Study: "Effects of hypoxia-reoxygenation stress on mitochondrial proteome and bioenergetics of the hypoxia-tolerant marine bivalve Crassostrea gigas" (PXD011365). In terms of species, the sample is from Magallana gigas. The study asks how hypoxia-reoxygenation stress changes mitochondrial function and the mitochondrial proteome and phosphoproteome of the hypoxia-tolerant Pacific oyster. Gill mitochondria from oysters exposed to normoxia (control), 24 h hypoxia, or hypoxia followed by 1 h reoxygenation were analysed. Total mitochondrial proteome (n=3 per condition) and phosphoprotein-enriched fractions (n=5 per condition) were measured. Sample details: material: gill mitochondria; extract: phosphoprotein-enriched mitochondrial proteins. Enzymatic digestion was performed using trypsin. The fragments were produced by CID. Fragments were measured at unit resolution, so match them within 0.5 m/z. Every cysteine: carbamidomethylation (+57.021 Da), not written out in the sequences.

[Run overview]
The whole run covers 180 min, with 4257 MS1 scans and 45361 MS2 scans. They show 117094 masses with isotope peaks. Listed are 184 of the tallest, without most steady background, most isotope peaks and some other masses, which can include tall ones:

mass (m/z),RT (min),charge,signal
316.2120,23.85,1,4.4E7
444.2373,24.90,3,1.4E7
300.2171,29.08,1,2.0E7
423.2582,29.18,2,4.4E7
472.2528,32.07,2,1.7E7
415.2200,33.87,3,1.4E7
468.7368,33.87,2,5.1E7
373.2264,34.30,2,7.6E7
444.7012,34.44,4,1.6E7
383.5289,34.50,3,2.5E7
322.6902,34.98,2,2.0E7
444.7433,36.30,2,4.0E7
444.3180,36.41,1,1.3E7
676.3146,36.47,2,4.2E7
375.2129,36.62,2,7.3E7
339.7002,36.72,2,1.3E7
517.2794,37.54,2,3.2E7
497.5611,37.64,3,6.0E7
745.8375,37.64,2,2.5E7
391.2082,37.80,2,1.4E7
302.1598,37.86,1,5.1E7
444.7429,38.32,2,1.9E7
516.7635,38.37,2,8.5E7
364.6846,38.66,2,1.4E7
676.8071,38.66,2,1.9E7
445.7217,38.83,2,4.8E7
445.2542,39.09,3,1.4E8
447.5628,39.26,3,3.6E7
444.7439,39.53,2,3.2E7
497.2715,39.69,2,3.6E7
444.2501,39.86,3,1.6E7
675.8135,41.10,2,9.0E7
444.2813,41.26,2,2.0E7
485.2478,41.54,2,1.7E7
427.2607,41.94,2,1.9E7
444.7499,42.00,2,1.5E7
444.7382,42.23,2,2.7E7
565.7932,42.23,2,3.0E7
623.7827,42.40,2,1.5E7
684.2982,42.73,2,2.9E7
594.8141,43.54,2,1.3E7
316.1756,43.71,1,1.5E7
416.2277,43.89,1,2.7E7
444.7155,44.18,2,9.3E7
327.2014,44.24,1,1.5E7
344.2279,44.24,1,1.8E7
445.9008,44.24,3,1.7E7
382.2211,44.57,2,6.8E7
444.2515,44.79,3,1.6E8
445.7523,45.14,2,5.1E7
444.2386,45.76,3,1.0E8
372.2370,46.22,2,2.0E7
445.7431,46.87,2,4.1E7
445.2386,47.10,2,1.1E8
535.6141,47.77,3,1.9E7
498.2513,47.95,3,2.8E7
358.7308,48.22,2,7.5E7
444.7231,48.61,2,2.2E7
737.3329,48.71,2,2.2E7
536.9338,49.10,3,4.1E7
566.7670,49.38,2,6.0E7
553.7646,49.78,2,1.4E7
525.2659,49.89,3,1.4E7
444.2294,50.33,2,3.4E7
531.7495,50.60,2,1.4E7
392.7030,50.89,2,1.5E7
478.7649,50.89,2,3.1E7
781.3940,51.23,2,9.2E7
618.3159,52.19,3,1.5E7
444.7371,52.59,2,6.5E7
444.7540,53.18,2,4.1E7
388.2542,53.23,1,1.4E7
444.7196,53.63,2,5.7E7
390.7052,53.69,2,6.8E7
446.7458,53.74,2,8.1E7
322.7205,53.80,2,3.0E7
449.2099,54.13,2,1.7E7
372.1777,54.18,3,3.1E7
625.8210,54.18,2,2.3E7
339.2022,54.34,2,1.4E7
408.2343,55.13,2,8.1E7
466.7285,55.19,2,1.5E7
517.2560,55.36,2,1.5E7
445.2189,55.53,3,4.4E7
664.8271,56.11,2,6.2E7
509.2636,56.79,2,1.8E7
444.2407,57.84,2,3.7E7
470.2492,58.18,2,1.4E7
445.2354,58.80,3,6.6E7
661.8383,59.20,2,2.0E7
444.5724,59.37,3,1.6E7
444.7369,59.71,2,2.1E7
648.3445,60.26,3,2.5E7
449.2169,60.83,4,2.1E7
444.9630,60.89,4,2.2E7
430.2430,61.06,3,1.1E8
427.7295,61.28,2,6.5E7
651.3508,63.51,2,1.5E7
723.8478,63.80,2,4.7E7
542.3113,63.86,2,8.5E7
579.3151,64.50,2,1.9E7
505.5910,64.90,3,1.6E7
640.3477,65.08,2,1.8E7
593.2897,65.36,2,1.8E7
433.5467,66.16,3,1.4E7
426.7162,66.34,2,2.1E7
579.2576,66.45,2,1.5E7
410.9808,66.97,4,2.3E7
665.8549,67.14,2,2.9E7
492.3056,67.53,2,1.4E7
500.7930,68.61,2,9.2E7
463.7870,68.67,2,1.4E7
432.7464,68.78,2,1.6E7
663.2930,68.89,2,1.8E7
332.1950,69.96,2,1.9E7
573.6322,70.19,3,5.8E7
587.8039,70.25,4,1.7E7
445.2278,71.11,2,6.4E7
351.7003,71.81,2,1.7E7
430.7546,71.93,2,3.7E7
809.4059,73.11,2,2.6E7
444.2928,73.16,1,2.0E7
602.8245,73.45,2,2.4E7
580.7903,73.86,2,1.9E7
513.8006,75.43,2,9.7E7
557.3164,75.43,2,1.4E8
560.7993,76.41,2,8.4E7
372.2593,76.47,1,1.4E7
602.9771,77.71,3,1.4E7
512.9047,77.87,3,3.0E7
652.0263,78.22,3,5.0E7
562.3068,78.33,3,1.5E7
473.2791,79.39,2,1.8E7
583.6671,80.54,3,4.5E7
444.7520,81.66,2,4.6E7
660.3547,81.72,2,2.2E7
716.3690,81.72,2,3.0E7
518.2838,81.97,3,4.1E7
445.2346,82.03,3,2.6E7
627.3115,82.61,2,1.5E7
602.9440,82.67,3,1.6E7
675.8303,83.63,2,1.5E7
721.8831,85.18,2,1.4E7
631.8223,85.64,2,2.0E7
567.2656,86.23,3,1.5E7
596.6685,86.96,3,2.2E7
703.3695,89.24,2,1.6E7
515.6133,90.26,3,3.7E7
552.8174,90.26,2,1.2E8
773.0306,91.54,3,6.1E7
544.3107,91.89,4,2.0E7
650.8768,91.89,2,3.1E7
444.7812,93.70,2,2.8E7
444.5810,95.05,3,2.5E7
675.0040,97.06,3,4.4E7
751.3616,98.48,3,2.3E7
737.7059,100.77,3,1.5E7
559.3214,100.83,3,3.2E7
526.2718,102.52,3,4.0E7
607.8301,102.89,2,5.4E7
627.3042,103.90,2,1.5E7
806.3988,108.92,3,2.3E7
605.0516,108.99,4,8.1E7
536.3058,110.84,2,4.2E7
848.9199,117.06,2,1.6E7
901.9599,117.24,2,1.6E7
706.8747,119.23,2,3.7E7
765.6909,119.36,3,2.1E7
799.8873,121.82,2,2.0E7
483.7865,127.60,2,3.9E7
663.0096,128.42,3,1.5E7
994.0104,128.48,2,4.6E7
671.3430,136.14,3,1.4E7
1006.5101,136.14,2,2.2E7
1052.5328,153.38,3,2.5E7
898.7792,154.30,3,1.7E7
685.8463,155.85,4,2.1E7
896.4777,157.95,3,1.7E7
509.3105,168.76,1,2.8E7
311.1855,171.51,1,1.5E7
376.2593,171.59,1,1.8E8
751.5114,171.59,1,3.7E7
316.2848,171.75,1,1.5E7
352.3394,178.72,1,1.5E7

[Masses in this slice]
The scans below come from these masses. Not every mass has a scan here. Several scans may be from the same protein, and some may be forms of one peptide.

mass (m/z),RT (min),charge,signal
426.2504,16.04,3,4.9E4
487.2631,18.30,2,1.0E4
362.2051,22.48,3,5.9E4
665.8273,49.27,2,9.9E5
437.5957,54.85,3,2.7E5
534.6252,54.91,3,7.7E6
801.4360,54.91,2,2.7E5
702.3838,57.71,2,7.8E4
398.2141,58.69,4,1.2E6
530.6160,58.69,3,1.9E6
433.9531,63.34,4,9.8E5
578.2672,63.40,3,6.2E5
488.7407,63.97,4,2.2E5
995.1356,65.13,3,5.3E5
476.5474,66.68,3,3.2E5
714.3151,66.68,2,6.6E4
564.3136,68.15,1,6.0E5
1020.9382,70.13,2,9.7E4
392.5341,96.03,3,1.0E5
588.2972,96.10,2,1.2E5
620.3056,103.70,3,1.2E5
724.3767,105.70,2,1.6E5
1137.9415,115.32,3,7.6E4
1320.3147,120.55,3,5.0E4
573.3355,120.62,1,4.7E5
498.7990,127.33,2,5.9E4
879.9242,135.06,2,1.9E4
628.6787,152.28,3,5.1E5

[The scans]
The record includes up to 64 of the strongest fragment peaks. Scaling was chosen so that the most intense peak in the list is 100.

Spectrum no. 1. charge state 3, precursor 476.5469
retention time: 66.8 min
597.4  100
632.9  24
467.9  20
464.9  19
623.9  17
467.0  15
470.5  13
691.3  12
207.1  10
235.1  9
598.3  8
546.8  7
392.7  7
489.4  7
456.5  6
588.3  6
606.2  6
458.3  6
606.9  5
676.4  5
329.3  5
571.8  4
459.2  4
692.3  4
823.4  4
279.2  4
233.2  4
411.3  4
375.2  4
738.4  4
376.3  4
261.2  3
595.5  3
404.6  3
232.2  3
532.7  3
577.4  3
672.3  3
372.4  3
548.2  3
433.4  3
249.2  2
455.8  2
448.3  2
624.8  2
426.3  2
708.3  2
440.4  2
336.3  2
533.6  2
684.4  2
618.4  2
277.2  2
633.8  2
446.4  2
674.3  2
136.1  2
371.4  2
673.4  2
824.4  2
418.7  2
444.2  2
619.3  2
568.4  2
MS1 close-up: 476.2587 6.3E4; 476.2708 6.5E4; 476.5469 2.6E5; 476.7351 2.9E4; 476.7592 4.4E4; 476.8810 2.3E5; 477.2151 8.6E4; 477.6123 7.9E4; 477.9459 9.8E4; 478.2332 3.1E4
Candidate peptides:
#1 YATDSFADLCHK | 0.99
Protein: COP9 signalosome complex subunit 3 (CGI_10028221, K1QYH6, Magallana gigas)
Fragment ions: 597.4 -> y10(2+), 632.9 -> y11(2+), 623.9 -> y11-H2O(2+), 470.5 -> p-H2O(3+), 207.1 -> a2, 235.1 -> b2, 546.8 -> y9(2+), 489.4 -> y8(2+), 672.3 -> y5, 372.4 -> y6(2+)

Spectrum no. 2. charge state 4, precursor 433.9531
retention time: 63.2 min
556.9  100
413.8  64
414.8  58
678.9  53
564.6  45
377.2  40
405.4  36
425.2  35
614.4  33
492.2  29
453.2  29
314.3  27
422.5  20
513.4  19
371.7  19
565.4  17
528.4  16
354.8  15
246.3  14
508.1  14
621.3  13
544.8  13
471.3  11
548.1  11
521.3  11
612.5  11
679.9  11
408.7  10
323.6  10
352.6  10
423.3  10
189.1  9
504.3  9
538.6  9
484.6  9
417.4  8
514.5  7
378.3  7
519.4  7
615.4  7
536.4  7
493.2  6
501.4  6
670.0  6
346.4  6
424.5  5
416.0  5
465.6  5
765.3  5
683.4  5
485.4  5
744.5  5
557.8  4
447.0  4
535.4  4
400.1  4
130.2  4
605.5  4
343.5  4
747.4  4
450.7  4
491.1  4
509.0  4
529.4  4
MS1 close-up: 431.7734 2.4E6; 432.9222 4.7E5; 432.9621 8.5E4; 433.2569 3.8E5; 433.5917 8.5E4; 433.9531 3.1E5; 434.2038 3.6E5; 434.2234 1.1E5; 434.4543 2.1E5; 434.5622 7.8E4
Candidate peptides:
#1 TANFHHPYSWDMVK | 0.99
Protein: Uncharacterized protein (A0A8W8HW99, Magallana gigas)
Fragment ions: 678.9 -> b11(2+), 377.2 -> y3, 492.2 -> y4, 453.2 -> b11(3+), 513.4 -> y8(2+), 528.4 -> b9(2+), 354.8 -> b6(2+), 246.3 -> y2, 621.3 -> b10(2+), 544.8 -> y13(3+), 521.3 -> y12(3+), 612.5 -> b10-H2O(2+), 484.6 -> b8(2+), 378.3 -> y3 13C, 493.2 -> y4 13C, 765.3 -> y6, 744.5 -> b12(2+), 130.2 -> y1-NH3, 747.4 -> y6-H2O

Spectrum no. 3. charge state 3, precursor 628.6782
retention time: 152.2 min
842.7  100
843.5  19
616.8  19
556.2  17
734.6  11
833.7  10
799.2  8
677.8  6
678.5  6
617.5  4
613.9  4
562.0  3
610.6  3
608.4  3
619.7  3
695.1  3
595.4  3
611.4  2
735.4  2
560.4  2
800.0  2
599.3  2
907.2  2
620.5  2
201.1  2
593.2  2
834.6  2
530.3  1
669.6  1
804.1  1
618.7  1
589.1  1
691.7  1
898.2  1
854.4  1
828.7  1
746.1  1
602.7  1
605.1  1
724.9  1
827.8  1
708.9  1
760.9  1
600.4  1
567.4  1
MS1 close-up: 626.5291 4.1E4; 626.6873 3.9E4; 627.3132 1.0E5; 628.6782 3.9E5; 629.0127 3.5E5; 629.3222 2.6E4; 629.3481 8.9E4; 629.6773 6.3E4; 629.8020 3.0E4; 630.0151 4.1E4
Candidate peptides:
#1 AESELQALYALQAVIHK | 0.85
#2 something else | 0.15
Fragment ions: 842.7 -> y15(2+), 556.2 -> y15-H2O(3+), 734.6 -> y13(2+), 833.7 -> y15-H2O(2+), 799.2 -> y14(2+), 677.8 -> y12(2+), 613.9 -> y11(2+), 695.1 -> b13(2+), 595.4 -> b11(2+)

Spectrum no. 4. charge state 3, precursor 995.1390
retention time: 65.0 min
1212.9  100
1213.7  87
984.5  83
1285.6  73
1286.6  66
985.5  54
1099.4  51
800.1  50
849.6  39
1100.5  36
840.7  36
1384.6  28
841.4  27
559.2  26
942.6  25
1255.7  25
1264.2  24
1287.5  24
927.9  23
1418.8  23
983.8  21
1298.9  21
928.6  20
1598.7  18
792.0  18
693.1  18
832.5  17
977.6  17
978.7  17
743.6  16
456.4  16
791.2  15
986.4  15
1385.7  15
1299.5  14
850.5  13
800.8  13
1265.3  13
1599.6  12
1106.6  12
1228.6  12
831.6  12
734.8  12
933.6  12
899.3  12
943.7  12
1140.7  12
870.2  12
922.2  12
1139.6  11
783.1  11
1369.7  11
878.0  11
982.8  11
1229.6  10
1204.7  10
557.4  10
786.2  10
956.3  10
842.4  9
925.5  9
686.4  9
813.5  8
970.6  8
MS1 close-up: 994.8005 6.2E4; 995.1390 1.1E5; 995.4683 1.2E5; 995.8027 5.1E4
Candidate peptides: unknown

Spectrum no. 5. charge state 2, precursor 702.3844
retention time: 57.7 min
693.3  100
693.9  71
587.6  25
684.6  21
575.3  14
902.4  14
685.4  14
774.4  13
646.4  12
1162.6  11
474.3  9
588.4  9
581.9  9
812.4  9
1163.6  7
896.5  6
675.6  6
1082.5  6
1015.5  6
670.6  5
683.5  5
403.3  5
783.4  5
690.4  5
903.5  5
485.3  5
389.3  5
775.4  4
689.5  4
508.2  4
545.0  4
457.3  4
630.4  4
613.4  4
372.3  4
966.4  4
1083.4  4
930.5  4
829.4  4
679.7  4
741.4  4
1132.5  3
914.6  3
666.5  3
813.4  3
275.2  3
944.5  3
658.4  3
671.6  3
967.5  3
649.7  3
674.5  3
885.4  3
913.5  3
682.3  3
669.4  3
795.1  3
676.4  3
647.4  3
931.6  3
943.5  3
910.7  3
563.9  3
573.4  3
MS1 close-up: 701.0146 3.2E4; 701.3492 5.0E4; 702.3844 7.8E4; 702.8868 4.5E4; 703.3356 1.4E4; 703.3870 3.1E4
Candidate peptides:
#1 QIFLQQATAQQK | 0.99
Protein: Eukaryotic translation initiation factor 4 gamma 1 (A0A8W8KB31, Magallana gigas)
Fragment ions: 693.3 -> p-H2O(2+), 575.3 -> y5, 902.4 -> y8, 774.4 -> y7, 646.4 -> y6, 1162.6 -> y10, 474.3 -> y4, 581.9 -> y10(2+), 812.4 -> b7-NH3, 1163.6 -> y10 13C, 1015.5 -> y9, 403.3 -> y3, 903.5 -> y8 13C, 485.3 -> b4-NH3, 389.3 -> b3, 775.4 -> y7 13C, 457.3 -> y4-NH3, 630.4 -> b5, 613.4 -> b5-NH3, 372.3 -> b3-NH3, 930.5 -> b8, 829.4 -> b7, 741.4 -> b6-NH3, 813.4 -> b7-NH3 13C, 275.2 -> y2, 885.4 -> y8-NH3, 913.5 -> b8-NH3, 647.4 -> y6 13C, 931.6 -> b8 13C

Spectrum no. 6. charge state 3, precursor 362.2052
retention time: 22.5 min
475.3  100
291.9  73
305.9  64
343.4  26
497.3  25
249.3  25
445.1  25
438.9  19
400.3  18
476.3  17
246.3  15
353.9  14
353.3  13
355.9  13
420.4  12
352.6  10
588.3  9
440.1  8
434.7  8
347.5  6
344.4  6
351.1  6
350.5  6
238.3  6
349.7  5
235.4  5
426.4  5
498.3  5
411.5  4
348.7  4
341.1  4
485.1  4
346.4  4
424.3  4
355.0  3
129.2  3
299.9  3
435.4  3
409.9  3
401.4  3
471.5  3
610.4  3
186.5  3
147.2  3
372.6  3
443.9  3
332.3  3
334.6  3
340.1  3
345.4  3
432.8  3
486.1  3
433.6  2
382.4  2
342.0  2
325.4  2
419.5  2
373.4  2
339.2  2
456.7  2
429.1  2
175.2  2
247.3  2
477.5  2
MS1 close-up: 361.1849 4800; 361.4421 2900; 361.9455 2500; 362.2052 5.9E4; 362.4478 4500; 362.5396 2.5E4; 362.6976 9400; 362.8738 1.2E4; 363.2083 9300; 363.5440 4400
Candidate peptides:
#1 GKDVPINDVK | 0.99
Protein: Large ribosomal subunit protein bL19m (A0A8W8MXV7, Magallana gigas)
Fragment ions: 475.3 -> y4, 305.9 -> b6(2+), 343.4 -> y6(2+) or y9(3+), 497.3 -> b5, 249.3 -> b5(2+), 400.3 -> b4, 476.3 -> y4 13C, 246.3 -> y2, 353.9 -> b7-H2O(2+), 420.4 -> b8(2+), 588.3 -> y5, 498.3 -> b5 13C, 401.4 -> b4 13C, 610.4 -> b6, 147.2 -> y1

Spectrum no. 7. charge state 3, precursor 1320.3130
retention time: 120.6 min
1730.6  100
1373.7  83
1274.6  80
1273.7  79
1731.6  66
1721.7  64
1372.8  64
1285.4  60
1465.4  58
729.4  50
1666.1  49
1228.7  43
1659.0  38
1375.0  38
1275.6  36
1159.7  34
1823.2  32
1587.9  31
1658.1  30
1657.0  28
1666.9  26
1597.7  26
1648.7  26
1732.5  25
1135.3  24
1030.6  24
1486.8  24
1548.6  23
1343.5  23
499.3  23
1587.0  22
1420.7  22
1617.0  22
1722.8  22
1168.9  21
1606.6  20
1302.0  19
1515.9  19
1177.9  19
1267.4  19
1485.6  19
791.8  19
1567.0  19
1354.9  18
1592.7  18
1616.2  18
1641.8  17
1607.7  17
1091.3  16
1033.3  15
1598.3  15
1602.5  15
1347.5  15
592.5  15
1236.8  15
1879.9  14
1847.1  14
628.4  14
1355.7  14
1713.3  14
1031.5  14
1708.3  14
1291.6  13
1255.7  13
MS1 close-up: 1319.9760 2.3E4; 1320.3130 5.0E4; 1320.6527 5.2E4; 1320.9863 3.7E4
Candidate peptides:
#1 EKPDATPTPSVESVASEASSAASTATLVN[Deamidated]ETTVTEPSPAK | 0.45
#2 EKPDATPTPSVESVASEASSAASTATLVNETTVTEPSPAK with an M+1 precursor | 0.10
#3 something else | 0.45
Either deamidation, or the instrument picked a heavier isotope.
Protein: non-specific serine/threonine protein kinase (CGI_10014547, K1Q719, Magallana gigas), if the peptide is right
Fragment ions for the first candidate: 1730.6 -> b35(2+), 1373.7 -> y13, 1274.6 -> y12, 1465.4 -> b30(2+), 729.4 -> y7, 1666.1 -> b34(2+), 1659.0 -> y16, 1275.6 -> y12 13C, 1159.7 -> y11, 1823.2 -> b37(2+), 1587.9 -> y15, 1030.6 -> y10, 1486.8 -> y14, 1343.5 -> b28(2+), 499.3 -> y5, 1420.7 -> b14-H2O, 1515.9 -> b31(2+), 1177.9 -> b25-H2O(2+), 1616.2 -> b33(2+), 1641.8 -> y16-NH3, 1847.1 -> y18, 628.4 -> y6, 1031.5 -> y10 13C

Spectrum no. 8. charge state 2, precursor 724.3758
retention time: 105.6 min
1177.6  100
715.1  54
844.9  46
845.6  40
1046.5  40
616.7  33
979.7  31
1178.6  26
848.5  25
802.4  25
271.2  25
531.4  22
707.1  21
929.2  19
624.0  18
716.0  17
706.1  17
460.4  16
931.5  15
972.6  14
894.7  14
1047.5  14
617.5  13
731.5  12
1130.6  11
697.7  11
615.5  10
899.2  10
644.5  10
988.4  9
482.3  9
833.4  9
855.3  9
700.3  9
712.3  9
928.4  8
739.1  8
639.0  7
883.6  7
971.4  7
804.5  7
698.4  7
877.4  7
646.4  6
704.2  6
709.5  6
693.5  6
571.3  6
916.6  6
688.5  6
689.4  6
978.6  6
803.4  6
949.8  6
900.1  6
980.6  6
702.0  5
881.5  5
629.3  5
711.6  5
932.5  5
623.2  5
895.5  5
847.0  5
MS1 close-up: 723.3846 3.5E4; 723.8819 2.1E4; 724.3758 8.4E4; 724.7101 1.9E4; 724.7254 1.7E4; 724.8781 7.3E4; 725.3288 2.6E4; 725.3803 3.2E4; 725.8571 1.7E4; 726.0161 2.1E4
Candidate peptides:
#1 NGVMDEASIATVLK | 0.99
Protein: non-specific serine/threonine protein kinase (CGI_10014547, K1Q719, Magallana gigas)
Fragment ions: 1177.6 -> y11, 715.1 -> p-H2O(2+), 1046.5 -> y10, 1178.6 -> y11 13C, 802.4 -> y8, 271.2 -> b3, 531.4 -> y5, 460.4 -> y4, 931.5 -> y9, 1047.5 -> y10 13C, 731.5 -> y7, 644.5 -> y6, 988.4 -> b10, 700.3 -> b7-NH3, 639.0 -> y12(2+), 971.4 -> b10-NH3, 803.4 -> y8 13C, 629.3 -> b6-NH3, 932.5 -> y9 13C

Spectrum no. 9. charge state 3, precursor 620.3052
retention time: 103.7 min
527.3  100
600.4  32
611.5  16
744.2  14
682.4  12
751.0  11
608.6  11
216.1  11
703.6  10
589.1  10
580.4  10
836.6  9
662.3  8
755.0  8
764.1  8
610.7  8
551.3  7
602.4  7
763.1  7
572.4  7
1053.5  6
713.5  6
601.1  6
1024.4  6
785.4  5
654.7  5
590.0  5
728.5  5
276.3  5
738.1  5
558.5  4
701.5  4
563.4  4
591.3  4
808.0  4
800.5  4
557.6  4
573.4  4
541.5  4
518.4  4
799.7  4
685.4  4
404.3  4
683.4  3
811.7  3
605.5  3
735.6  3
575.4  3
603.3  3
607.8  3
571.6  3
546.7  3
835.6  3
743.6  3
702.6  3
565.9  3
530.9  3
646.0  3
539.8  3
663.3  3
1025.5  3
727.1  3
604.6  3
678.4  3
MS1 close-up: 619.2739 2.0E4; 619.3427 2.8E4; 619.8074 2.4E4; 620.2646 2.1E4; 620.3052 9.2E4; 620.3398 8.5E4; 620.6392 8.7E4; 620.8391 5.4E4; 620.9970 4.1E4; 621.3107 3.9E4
Candidate peptides:
#1 QTKEEVFDTVMFATGR | 0.90
Protein: thioredoxin-disulfide reductase (NADPH) (A0A8W8JQA9, Magallana gigas)
Fragment ions: 682.4 -> y6, 589.1 -> b10(2+), 580.4 -> b10-H2O(2+), 755.0 -> b13-H2O(2+), 551.3 -> y5, 728.5 -> b12(2+), 404.3 -> y4, 683.4 -> y6 13C, 539.8 -> b9(2+)

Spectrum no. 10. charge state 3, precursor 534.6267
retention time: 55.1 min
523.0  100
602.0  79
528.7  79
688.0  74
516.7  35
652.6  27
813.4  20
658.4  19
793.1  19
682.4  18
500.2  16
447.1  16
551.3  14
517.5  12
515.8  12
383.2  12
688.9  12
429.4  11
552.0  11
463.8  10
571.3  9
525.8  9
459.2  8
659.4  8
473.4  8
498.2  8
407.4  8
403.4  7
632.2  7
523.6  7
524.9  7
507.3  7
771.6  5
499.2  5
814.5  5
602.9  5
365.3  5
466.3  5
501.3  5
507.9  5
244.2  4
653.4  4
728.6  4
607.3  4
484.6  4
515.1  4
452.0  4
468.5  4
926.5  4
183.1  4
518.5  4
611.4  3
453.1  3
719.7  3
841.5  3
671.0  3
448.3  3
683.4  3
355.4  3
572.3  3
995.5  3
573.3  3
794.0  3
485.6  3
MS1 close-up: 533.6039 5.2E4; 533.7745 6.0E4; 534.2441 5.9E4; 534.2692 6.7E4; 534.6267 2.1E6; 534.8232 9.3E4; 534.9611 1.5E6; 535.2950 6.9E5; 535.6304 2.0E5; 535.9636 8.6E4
Candidate peptides:
#1 QVATTAGAMLSAAGKPK | 0.99
Protein: Uncharacterized protein (A0A8W8HW99, Magallana gigas)
Fragment ions: 602.0 -> y13(2+), 528.7 -> p-H2O(3+), 688.0 -> y15(2+), 516.7 -> b11(2+), 652.6 -> y14(2+), 813.4 -> b9-H2O, 658.4 -> y7, 682.4 -> b8-H2O, 500.2 -> y5, 551.3 -> y12(2+), 515.8 -> y11(2+), 383.2 -> b4-NH3, 429.4 -> y4, 552.0 -> b12(2+), 463.8 -> b10-H2O(2+), 571.3 -> y6, 459.2 -> y15(3+), 659.4 -> y7 13C, 771.6 -> y8, 814.5 -> b9-H2O 13C, 244.2 -> y2, 452.0 -> y9(2+), 683.4 -> b8-H2O 13C

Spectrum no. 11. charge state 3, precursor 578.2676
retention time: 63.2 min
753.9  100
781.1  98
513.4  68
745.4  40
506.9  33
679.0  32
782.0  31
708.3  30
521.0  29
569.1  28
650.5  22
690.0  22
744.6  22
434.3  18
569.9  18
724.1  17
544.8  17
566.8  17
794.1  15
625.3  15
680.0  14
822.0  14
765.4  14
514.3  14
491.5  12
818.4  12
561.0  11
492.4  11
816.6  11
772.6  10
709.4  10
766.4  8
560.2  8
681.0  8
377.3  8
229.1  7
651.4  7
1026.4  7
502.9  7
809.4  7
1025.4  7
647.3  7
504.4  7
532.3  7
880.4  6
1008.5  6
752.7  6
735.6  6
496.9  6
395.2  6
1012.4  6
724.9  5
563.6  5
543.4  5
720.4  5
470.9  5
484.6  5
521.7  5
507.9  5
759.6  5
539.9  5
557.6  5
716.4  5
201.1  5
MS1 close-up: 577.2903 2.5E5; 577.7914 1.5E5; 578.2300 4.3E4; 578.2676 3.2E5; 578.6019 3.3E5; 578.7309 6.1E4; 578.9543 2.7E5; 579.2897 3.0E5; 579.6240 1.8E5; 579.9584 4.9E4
Same neutral mass as scan 2, in a different charge state and at about the same time. Shared peaks include that scan's b11(2+), b12(2+), y3, y6, y8(2+), y12(3+) and y13(3+).
Candidate peptides:
#1 TANFHHPYSWDMVK | 0.99
Protein: Uncharacterized protein (A0A8W8HW99, Magallana gigas)
Fragment ions: 781.1 -> y12(2+), 513.4 -> y8(2+), 679.0 -> b11(2+), 708.3 -> b6, 521.0 -> y12(3+), 650.5 -> y10(2+), 744.6 -> b12(2+), 434.3 -> b4, 724.1 -> y11(2+), 544.8 -> y13(3+), 794.1 -> b13(2+), 765.4 -> y6, 816.6 -> y13(2+), 709.4 -> b6 13C, 766.4 -> y6 13C, 377.3 -> y3, 229.1 -> y2-NH3, 1025.4 -> y8

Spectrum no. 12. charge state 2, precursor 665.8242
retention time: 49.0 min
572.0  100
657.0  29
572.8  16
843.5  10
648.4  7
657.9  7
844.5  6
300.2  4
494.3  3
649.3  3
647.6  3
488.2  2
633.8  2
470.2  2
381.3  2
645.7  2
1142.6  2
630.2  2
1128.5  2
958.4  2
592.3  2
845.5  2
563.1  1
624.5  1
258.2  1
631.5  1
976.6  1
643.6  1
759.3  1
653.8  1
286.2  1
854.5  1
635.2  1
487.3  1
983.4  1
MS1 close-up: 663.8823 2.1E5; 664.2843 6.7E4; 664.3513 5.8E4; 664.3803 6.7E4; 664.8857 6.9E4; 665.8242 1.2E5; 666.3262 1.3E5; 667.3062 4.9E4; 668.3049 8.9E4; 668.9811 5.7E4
Candidate peptides:
#1 STPSDPAGMQAIR | 0.85
#2 something else | 0.15
Protein: Centaurin-gamma-1A (CGI_10013635, K1QPI3, Magallana gigas)
Fragment ions: 572.0 -> y11(2+), 657.0 -> p-H2O(2+), 843.5 -> y8, 488.2 -> b5, 470.2 -> b5-H2O, 487.3 -> y4

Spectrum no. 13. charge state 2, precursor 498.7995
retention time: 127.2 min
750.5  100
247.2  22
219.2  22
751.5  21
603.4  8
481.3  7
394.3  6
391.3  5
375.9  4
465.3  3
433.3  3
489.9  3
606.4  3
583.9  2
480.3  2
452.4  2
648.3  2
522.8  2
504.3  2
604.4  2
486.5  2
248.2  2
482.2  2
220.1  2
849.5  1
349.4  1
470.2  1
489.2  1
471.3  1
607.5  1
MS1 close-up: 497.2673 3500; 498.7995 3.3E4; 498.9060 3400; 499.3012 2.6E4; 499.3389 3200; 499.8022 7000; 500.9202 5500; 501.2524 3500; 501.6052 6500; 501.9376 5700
Candidate peptides:
#1 VM[Oxidation]FKVTKK | 0.55
#2 something else | 0.45
Protein: Virilizer-like protein (CGI_10013984, K1QVA4, Magallana gigas), if the peptide is right
Fragment ions: 750.5 -> y6, 247.2 -> b2, 219.2 -> a2, 751.5 -> y6 13C, 603.4 -> y5 or b5-H2O, 394.3 -> b3, 375.9 -> y6(2+), 489.9 -> p-H2O(2+), 504.3 -> b4-H2O

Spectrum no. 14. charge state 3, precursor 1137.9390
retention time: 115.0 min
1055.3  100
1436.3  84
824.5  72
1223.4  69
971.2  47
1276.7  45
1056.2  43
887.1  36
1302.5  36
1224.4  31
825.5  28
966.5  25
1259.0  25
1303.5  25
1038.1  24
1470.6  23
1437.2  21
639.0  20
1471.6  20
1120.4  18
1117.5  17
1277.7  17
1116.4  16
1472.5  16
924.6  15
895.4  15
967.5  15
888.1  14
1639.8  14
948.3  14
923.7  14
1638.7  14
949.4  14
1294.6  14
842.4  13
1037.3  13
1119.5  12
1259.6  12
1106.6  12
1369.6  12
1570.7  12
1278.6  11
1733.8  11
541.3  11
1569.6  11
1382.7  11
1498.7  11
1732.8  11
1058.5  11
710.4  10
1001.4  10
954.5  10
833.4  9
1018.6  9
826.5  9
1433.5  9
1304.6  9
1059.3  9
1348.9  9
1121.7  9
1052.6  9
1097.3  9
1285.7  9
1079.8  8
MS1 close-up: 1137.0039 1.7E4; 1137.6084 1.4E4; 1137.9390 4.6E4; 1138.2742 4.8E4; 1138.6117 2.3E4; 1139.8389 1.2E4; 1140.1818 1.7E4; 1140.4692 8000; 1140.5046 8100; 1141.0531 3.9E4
Candidate peptides:
#1 ETAPAAPEQAPAPAPAPAPQAEAPQGAVPLNLVLR with an M+1 precursor | 0.65
#2 something else | 0.35
Protein: non-specific serine/threonine protein kinase (CGI_10014547, K1Q719, Magallana gigas), if the peptide is right
Fragment ions: 1055.3 -> y21(2+), 824.5 -> y7, 1223.4 -> y25(2+), 971.2 -> y19(2+), 1276.7 -> y12, 887.1 -> y17(2+), 1302.5 -> b14, 825.5 -> y7 13C, 966.5 -> b10, 1259.0 -> y26(2+), 1303.5 -> b14 13C, 1470.6 -> b16, 639.0 -> y12(2+), 1471.6 -> b16 13C, 1277.7 -> y12 13C, 1116.4 -> b24(2+) or b12-H2O, 895.4 -> b9, 967.5 -> b10 13C, 1639.8 -> b18 13C, 948.3 -> b10-H2O, 923.7 -> y8 or b20-H2O(2+), 1638.7 -> b18, 1294.6 -> b28(2+), 541.3 -> b6, 710.4 -> y6-NH3

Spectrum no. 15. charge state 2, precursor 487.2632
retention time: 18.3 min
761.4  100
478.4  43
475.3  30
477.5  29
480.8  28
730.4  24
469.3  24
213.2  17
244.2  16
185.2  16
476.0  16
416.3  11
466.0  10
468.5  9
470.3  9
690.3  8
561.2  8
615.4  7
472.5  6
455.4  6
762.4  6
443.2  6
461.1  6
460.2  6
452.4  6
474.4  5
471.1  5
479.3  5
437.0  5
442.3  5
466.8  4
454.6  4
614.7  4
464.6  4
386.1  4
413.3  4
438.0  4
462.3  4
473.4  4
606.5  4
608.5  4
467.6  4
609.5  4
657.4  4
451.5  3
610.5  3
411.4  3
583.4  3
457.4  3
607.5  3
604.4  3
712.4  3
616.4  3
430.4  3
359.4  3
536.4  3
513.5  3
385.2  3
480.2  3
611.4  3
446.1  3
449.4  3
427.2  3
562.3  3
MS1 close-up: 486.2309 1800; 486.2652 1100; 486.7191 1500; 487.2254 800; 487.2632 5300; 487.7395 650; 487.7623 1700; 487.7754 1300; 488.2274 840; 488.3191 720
Candidate peptides:
#1 VIAETTDPK | 0.99
Protein: Eukaryotic translation initiation factor 4 gamma 1 (A0A8W8KB31, Magallana gigas)
Fragment ions: 761.4 -> y7, 478.4 -> p-H2O(2+), 730.4 -> b7, 213.2 -> b2, 244.2 -> y2, 185.2 -> a2, 690.3 -> y6, 615.4 -> b6, 762.4 -> y7 13C, 443.2 -> y4-NH3, 460.2 -> y4, 442.3 -> y4-H2O, 413.3 -> b4, 712.4 -> b7-H2O, 616.4 -> b6 13C

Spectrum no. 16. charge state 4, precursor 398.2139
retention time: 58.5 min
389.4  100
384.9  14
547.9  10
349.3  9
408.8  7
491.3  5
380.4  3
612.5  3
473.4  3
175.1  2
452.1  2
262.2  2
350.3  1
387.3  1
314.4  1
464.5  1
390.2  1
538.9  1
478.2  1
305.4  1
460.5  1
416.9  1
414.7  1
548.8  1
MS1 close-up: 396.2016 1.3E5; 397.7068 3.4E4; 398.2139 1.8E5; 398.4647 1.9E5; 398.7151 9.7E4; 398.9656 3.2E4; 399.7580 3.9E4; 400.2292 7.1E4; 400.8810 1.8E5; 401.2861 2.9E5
Candidate peptides:
#1 EKEEELKILESSR | 0.99
Protein: Uncharacterized protein (A0A8W8HW99, Magallana gigas)
Fragment ions: 547.9 -> b9-H2O(2+), 349.3 -> y3, 491.3 -> b8-H2O(2+), 612.5 -> b10-H2O(2+), 473.4 -> y8(2+), 350.3 -> y3 13C

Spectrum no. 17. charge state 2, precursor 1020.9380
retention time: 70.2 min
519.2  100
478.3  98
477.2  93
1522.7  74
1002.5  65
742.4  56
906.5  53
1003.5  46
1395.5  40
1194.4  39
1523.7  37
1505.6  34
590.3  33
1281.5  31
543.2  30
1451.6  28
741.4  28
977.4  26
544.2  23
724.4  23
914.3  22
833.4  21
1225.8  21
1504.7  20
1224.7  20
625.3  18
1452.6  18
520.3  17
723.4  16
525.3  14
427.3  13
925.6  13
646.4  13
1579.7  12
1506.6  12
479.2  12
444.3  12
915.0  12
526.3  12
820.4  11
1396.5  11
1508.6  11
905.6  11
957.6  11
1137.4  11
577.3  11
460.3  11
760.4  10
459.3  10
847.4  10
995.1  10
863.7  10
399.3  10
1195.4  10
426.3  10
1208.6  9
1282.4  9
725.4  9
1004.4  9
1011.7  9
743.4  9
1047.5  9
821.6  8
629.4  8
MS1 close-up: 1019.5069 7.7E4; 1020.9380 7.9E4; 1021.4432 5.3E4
Candidate peptides:
#1 NVTFALNSGCGSNEAPCDK | 0.99
Protein: non-specific serine/threonine protein kinase (CGI_10014547, K1Q719, Magallana gigas)
Fragment ions: 519.2 -> y4, 1522.7 -> b15, 742.4 -> b7-H2O, 1395.5 -> y13, 1194.4 -> y11, 1523.7 -> b15 13C, 1505.6 -> b15-NH3, 590.3 -> y5, 1281.5 -> y12, 1451.6 -> b14, 977.4 -> y9, 914.3 -> y17(2+), 833.4 -> y7, 1504.7 -> b15-H2O, 1452.6 -> b14 13C, 520.3 -> y4 13C, 646.4 -> b6, 1579.7 -> y15, 1506.6 -> b15-NH3 13C, 444.3 -> b4-H2O, 1396.5 -> y13 13C, 1508.6 -> y14, 1137.4 -> y10, 760.4 -> b7, 847.4 -> b8, 1195.4 -> y11 13C, 1208.6 -> b12, 1282.4 -> y12 13C, 1047.5 -> b10-NH3, 629.4 -> b6-NH3

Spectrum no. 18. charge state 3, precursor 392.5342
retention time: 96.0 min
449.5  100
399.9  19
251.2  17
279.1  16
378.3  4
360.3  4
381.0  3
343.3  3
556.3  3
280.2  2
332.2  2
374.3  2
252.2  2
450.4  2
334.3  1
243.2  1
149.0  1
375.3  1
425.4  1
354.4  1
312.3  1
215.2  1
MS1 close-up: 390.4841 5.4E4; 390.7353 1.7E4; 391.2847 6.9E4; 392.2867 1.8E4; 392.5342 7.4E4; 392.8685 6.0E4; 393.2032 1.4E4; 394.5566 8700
Candidate peptides:
#1 DYVLEMLHR | 0.99
Protein: Large ribosomal subunit protein bL19m (A0A8W8MXV7, Magallana gigas)
Fragment ions: 449.5 -> y7(2+), 399.9 -> y6(2+), 251.2 -> a2, 279.1 -> b2, 378.3 -> b3, 360.3 -> b3-H2O, 343.3 -> y5(2+), 556.3 -> y4

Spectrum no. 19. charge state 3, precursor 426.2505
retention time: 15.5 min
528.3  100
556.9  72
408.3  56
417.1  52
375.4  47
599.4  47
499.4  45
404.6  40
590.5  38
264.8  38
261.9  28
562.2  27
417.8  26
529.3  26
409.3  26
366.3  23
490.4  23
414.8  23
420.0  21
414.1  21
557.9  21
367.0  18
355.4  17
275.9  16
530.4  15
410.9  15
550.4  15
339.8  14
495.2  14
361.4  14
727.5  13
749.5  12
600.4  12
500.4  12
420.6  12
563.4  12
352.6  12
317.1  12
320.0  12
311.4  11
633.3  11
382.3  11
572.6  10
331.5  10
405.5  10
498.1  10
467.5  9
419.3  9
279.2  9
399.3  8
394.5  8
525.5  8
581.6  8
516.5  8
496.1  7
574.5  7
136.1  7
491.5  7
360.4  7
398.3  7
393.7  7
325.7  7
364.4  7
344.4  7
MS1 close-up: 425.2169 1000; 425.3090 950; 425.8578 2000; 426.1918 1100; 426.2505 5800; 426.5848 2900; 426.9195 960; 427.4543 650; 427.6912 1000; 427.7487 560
Candidate peptides: not identified

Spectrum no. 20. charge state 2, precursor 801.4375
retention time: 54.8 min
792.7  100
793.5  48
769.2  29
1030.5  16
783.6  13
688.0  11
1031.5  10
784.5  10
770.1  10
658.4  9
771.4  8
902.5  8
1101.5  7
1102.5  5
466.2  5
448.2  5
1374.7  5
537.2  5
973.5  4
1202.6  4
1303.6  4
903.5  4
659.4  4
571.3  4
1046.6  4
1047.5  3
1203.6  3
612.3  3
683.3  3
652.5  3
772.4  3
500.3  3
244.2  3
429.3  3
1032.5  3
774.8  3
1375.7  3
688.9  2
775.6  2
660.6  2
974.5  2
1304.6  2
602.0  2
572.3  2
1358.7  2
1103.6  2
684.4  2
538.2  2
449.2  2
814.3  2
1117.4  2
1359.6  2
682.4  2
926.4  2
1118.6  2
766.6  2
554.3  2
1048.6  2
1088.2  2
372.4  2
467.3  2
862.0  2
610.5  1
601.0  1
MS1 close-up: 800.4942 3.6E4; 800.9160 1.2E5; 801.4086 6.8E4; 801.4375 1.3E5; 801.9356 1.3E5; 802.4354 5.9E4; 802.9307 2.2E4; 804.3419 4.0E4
Same neutral mass as scan 10, at another charge and at about the same time. Recurring here: scan 10's y4, y5, y6, y7, y8, y13(2+), y14(2+) and y15(2+).
Candidate peptides:
#1 QVATTAGAMLSAAGKPK | 0.99
Protein: Uncharacterized protein (A0A8W8HW99, Magallana gigas)
Fragment ions: 792.7 -> p-H2O(2+), 1030.5 -> y11, 688.0 -> y15(2+), 1031.5 -> b11, 658.4 -> y7, 771.4 -> y8, 902.5 -> y9, 1101.5 -> y12, 1102.5 -> b12, 1374.7 -> y15, 973.5 -> y10, 1303.6 -> y14, 903.5 -> y9 13C, 659.4 -> y7 13C, 571.3 -> y6, 612.3 -> b7-NH3, 683.3 -> b8-NH3, 652.5 -> y14(2+), 772.4 -> y8 13C, 500.3 -> y5, 244.2 -> y2, 429.3 -> y4, 1032.5 -> b11 13C, 1375.7 -> y15 13C, 974.5 -> y10 13C, 1304.6 -> y14 13C, 602.0 -> y13(2+), 572.3 -> b6, 1358.7 -> b15, 1103.6 -> b12 13C, 814.3 -> b9-NH3, 1359.6 -> b15 13C, 926.4 -> b10-H2O

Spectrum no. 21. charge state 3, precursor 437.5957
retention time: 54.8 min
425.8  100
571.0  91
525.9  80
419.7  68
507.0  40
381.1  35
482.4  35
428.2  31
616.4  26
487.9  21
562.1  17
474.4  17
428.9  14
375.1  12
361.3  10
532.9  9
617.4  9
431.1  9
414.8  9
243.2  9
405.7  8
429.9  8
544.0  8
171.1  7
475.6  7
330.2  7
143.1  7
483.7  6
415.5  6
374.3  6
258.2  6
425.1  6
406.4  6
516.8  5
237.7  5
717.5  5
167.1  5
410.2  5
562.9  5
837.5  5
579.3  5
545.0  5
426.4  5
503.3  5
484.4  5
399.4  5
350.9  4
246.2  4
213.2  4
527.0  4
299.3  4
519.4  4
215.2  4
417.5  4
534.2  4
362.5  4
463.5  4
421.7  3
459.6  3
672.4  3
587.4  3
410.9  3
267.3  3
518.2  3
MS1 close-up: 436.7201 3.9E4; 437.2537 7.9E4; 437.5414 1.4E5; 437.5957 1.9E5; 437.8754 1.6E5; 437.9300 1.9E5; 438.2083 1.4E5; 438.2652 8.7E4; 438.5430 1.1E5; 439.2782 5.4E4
Candidate peptides:
#1 GLQSKPLLIDAR | 0.99
Protein: Large ribosomal subunit protein uL13 (CGI_10021874, K1RGT9, Magallana gigas)
Fragment ions: 571.0 -> y10(2+), 419.7 -> b8(2+), 507.0 -> y9(2+), 381.1 -> y10(3+), 562.1 -> y10-H2O(2+), 474.4 -> y4, 375.1 -> y10-H2O(3+), 361.3 -> y3, 171.1 -> b2, 837.5 -> b8, 399.4 -> y7(2+), 350.9 -> y6(2+), 246.2 -> y2, 299.3 -> b3, 362.5 -> y3 13C, 463.5 -> y8(2+), 587.4 -> y5

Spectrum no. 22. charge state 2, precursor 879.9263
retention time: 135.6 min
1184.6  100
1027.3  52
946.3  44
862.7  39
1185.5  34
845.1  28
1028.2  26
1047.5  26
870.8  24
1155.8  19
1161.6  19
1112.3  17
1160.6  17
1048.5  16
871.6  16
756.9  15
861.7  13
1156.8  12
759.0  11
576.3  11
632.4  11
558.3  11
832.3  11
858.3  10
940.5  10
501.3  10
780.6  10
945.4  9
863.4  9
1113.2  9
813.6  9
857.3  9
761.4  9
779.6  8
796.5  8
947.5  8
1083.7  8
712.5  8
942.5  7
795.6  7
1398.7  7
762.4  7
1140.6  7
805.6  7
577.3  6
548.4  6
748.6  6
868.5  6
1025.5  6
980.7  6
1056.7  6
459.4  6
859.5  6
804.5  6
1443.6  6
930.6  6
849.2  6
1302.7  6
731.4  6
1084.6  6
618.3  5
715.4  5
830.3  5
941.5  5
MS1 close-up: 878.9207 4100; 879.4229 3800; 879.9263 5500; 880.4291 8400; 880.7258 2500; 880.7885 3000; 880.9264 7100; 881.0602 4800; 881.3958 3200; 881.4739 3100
Candidate peptides:
#1 EALDGLLTNAEMYYR | 0.90
Protein: Coiled-coil domain-containing protein 180 (CGI_10016472, K1QAE8, Magallana gigas)
Fragment ions: 946.3 -> y7, 1047.5 -> y8, 870.8 -> p-H2O(2+), 1160.6 -> y9, 1048.5 -> y8 13C, 632.4 -> y4, 832.3 -> y6, 501.3 -> y3, 761.4 -> y5, 947.5 -> y7 13C, 712.5 -> b7, 795.6 -> b8-H2O, 980.7 -> b10-H2O

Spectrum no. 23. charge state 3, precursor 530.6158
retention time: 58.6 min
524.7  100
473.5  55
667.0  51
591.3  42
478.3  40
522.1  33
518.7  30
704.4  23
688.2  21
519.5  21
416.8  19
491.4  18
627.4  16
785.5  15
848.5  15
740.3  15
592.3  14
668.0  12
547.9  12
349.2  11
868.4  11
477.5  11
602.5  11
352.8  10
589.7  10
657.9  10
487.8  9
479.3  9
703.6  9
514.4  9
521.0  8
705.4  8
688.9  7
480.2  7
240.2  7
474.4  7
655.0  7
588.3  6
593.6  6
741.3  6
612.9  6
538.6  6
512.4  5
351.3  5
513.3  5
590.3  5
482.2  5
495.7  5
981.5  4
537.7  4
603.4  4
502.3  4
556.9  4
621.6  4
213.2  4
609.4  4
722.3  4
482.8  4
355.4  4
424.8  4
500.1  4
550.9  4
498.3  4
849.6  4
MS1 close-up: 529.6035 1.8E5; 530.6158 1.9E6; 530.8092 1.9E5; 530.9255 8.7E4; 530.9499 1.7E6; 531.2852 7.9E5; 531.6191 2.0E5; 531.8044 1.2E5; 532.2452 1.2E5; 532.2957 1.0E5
Candidate peptides:
#1 EKEEELKILESSR | 0.99
Protein: Uncharacterized protein (A0A8W8HW99, Magallana gigas)
Fragment ions: 524.7 -> p-H2O(3+), 473.5 -> y8(2+), 667.0 -> y11(2+), 591.3 -> y5, 478.3 -> y4, 704.4 -> y6, 416.8 -> y7(2+), 491.4 -> b8-H2O(2+), 627.4 -> b5-H2O, 740.3 -> b6-H2O, 592.3 -> y5 13C, 547.9 -> b9-H2O(2+), 349.2 -> y3, 868.4 -> b7-H2O, 602.5 -> y10(2+), 352.8 -> y6(2+), 657.9 -> y11-H2O(2+), 487.8 -> y12(3+), 479.3 -> y4 13C, 705.4 -> y6 13C, 741.3 -> b6-H2O 13C, 981.5 -> b8-H2O, 556.9 -> b9(2+), 621.6 -> b10(2+), 498.3 -> b4-H2O

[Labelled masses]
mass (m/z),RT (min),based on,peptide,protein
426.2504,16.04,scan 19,unlabelled,-
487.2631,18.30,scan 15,VIAETTDPK,Eukaryotic translation initiation factor 4 gamma 1 (A0A8W8KB31)
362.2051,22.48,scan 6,GKDVPINDVK,Large ribosomal subunit protein bL19m (A0A8W8MXV7)
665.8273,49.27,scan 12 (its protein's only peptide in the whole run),STPSDPAGMQAIR,Centaurin-gamma-1A (K1QPI3) (rests on one peptide)
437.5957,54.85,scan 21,GLQSKPLLIDAR,Large ribosomal subunit protein uL13 (K1RGT9)
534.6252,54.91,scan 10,QVATTAGAMLSAAGKPK,Uncharacterized protein (A0A8W8HW99)
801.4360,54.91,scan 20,QVATTAGAMLSAAGKPK,Uncharacterized protein (A0A8W8HW99)
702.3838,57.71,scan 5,QIFLQQATAQQK,Eukaryotic translation initiation factor 4 gamma 1 (A0A8W8KB31)
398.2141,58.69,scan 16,EKEEELKILESSR,Uncharacterized protein (A0A8W8HW99)
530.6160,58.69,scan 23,EKEEELKILESSR,Uncharacterized protein (A0A8W8HW99)
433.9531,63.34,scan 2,TANFHHPYSWDMVK,Uncharacterized protein (A0A8W8HW99)
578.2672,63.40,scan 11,TANFHHPYSWDMVK,Uncharacterized protein (A0A8W8HW99)
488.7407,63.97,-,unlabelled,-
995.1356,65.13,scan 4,unlabelled,-
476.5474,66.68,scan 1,YATDSFADLCHK,COP9 signalosome complex subunit 3 (K1QYH6)
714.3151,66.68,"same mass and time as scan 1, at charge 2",YATDSFADLCHK,COP9 signalosome complex subunit 3 (K1QYH6)
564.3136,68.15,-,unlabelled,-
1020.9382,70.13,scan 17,NVTFALNSGCGSNEAPCDK,non-specific serine/threonine protein kinase (K1Q719)
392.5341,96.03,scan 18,DYVLEMLHR,Large ribosomal subunit protein bL19m (A0A8W8MXV7)
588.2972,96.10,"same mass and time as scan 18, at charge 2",DYVLEMLHR,Large ribosomal subunit protein bL19m (A0A8W8MXV7)
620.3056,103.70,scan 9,QTKEEVFDTVMFATGR,thioredoxin-disulfide reductase (NADPH) (A0A8W8JQA9)
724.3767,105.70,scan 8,NGVMDEASIATVLK,non-specific serine/threonine protein kinase (K1Q719)
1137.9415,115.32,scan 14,ETAPAAPEQAPAPAPAPAPQAEAPQGAVPLNLVLR with an M+1 precursor (uncertain),"non-specific serine/threonine protein kinase (K1Q719), if the peptide is right"
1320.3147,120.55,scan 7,EKPDATPTPSVESVASEASSAASTATLVN[Deamidated]ETTVTEPSPAK (only a guess),"non-specific serine/threonine protein kinase (K1Q719), if the peptide is right"
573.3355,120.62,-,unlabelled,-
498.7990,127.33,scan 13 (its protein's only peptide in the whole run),VM[Oxidation]FKVTKK (uncertain),"Virilizer-like protein (K1QVA4), if the peptide is right (rests on one peptide)"
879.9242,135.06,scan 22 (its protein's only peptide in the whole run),EALDGLLTNAEMYYR,Coiled-coil domain-containing protein 180 (K1QAE8) (rests on one peptide)
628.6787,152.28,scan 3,AESELQALYALQAVIHK,-

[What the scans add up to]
- Scans 2, 10, 11, 16, 20 and 23: 3 peptides of Uncharacterized protein (A0A8W8HW99, Magallana gigas). These scans cover residues 5-21 and 117-143 of its 146 residues.
- Scans 5 and 15: 2 peptides of Eukaryotic translation initiation factor 4 gamma 1 (A0A8W8KB31, Magallana gigas). These scans cover residues 883-891 and 1033-1044 of its 1604 residues.
- Scans 6 and 18: 2 peptides of Large ribosomal subunit protein bL19m (A0A8W8MXV7, Magallana gigas). These scans cover residues 104-112 and 228-237 of its 327 residues.
- Scans 8 and 17: 2 peptides of non-specific serine/threonine protein kinase (CGI_10014547, K1Q719, Magallana gigas). These scans cover residues 114-127 and 524-542 of its 561 residues. Scans 7 and 14 may belong here too.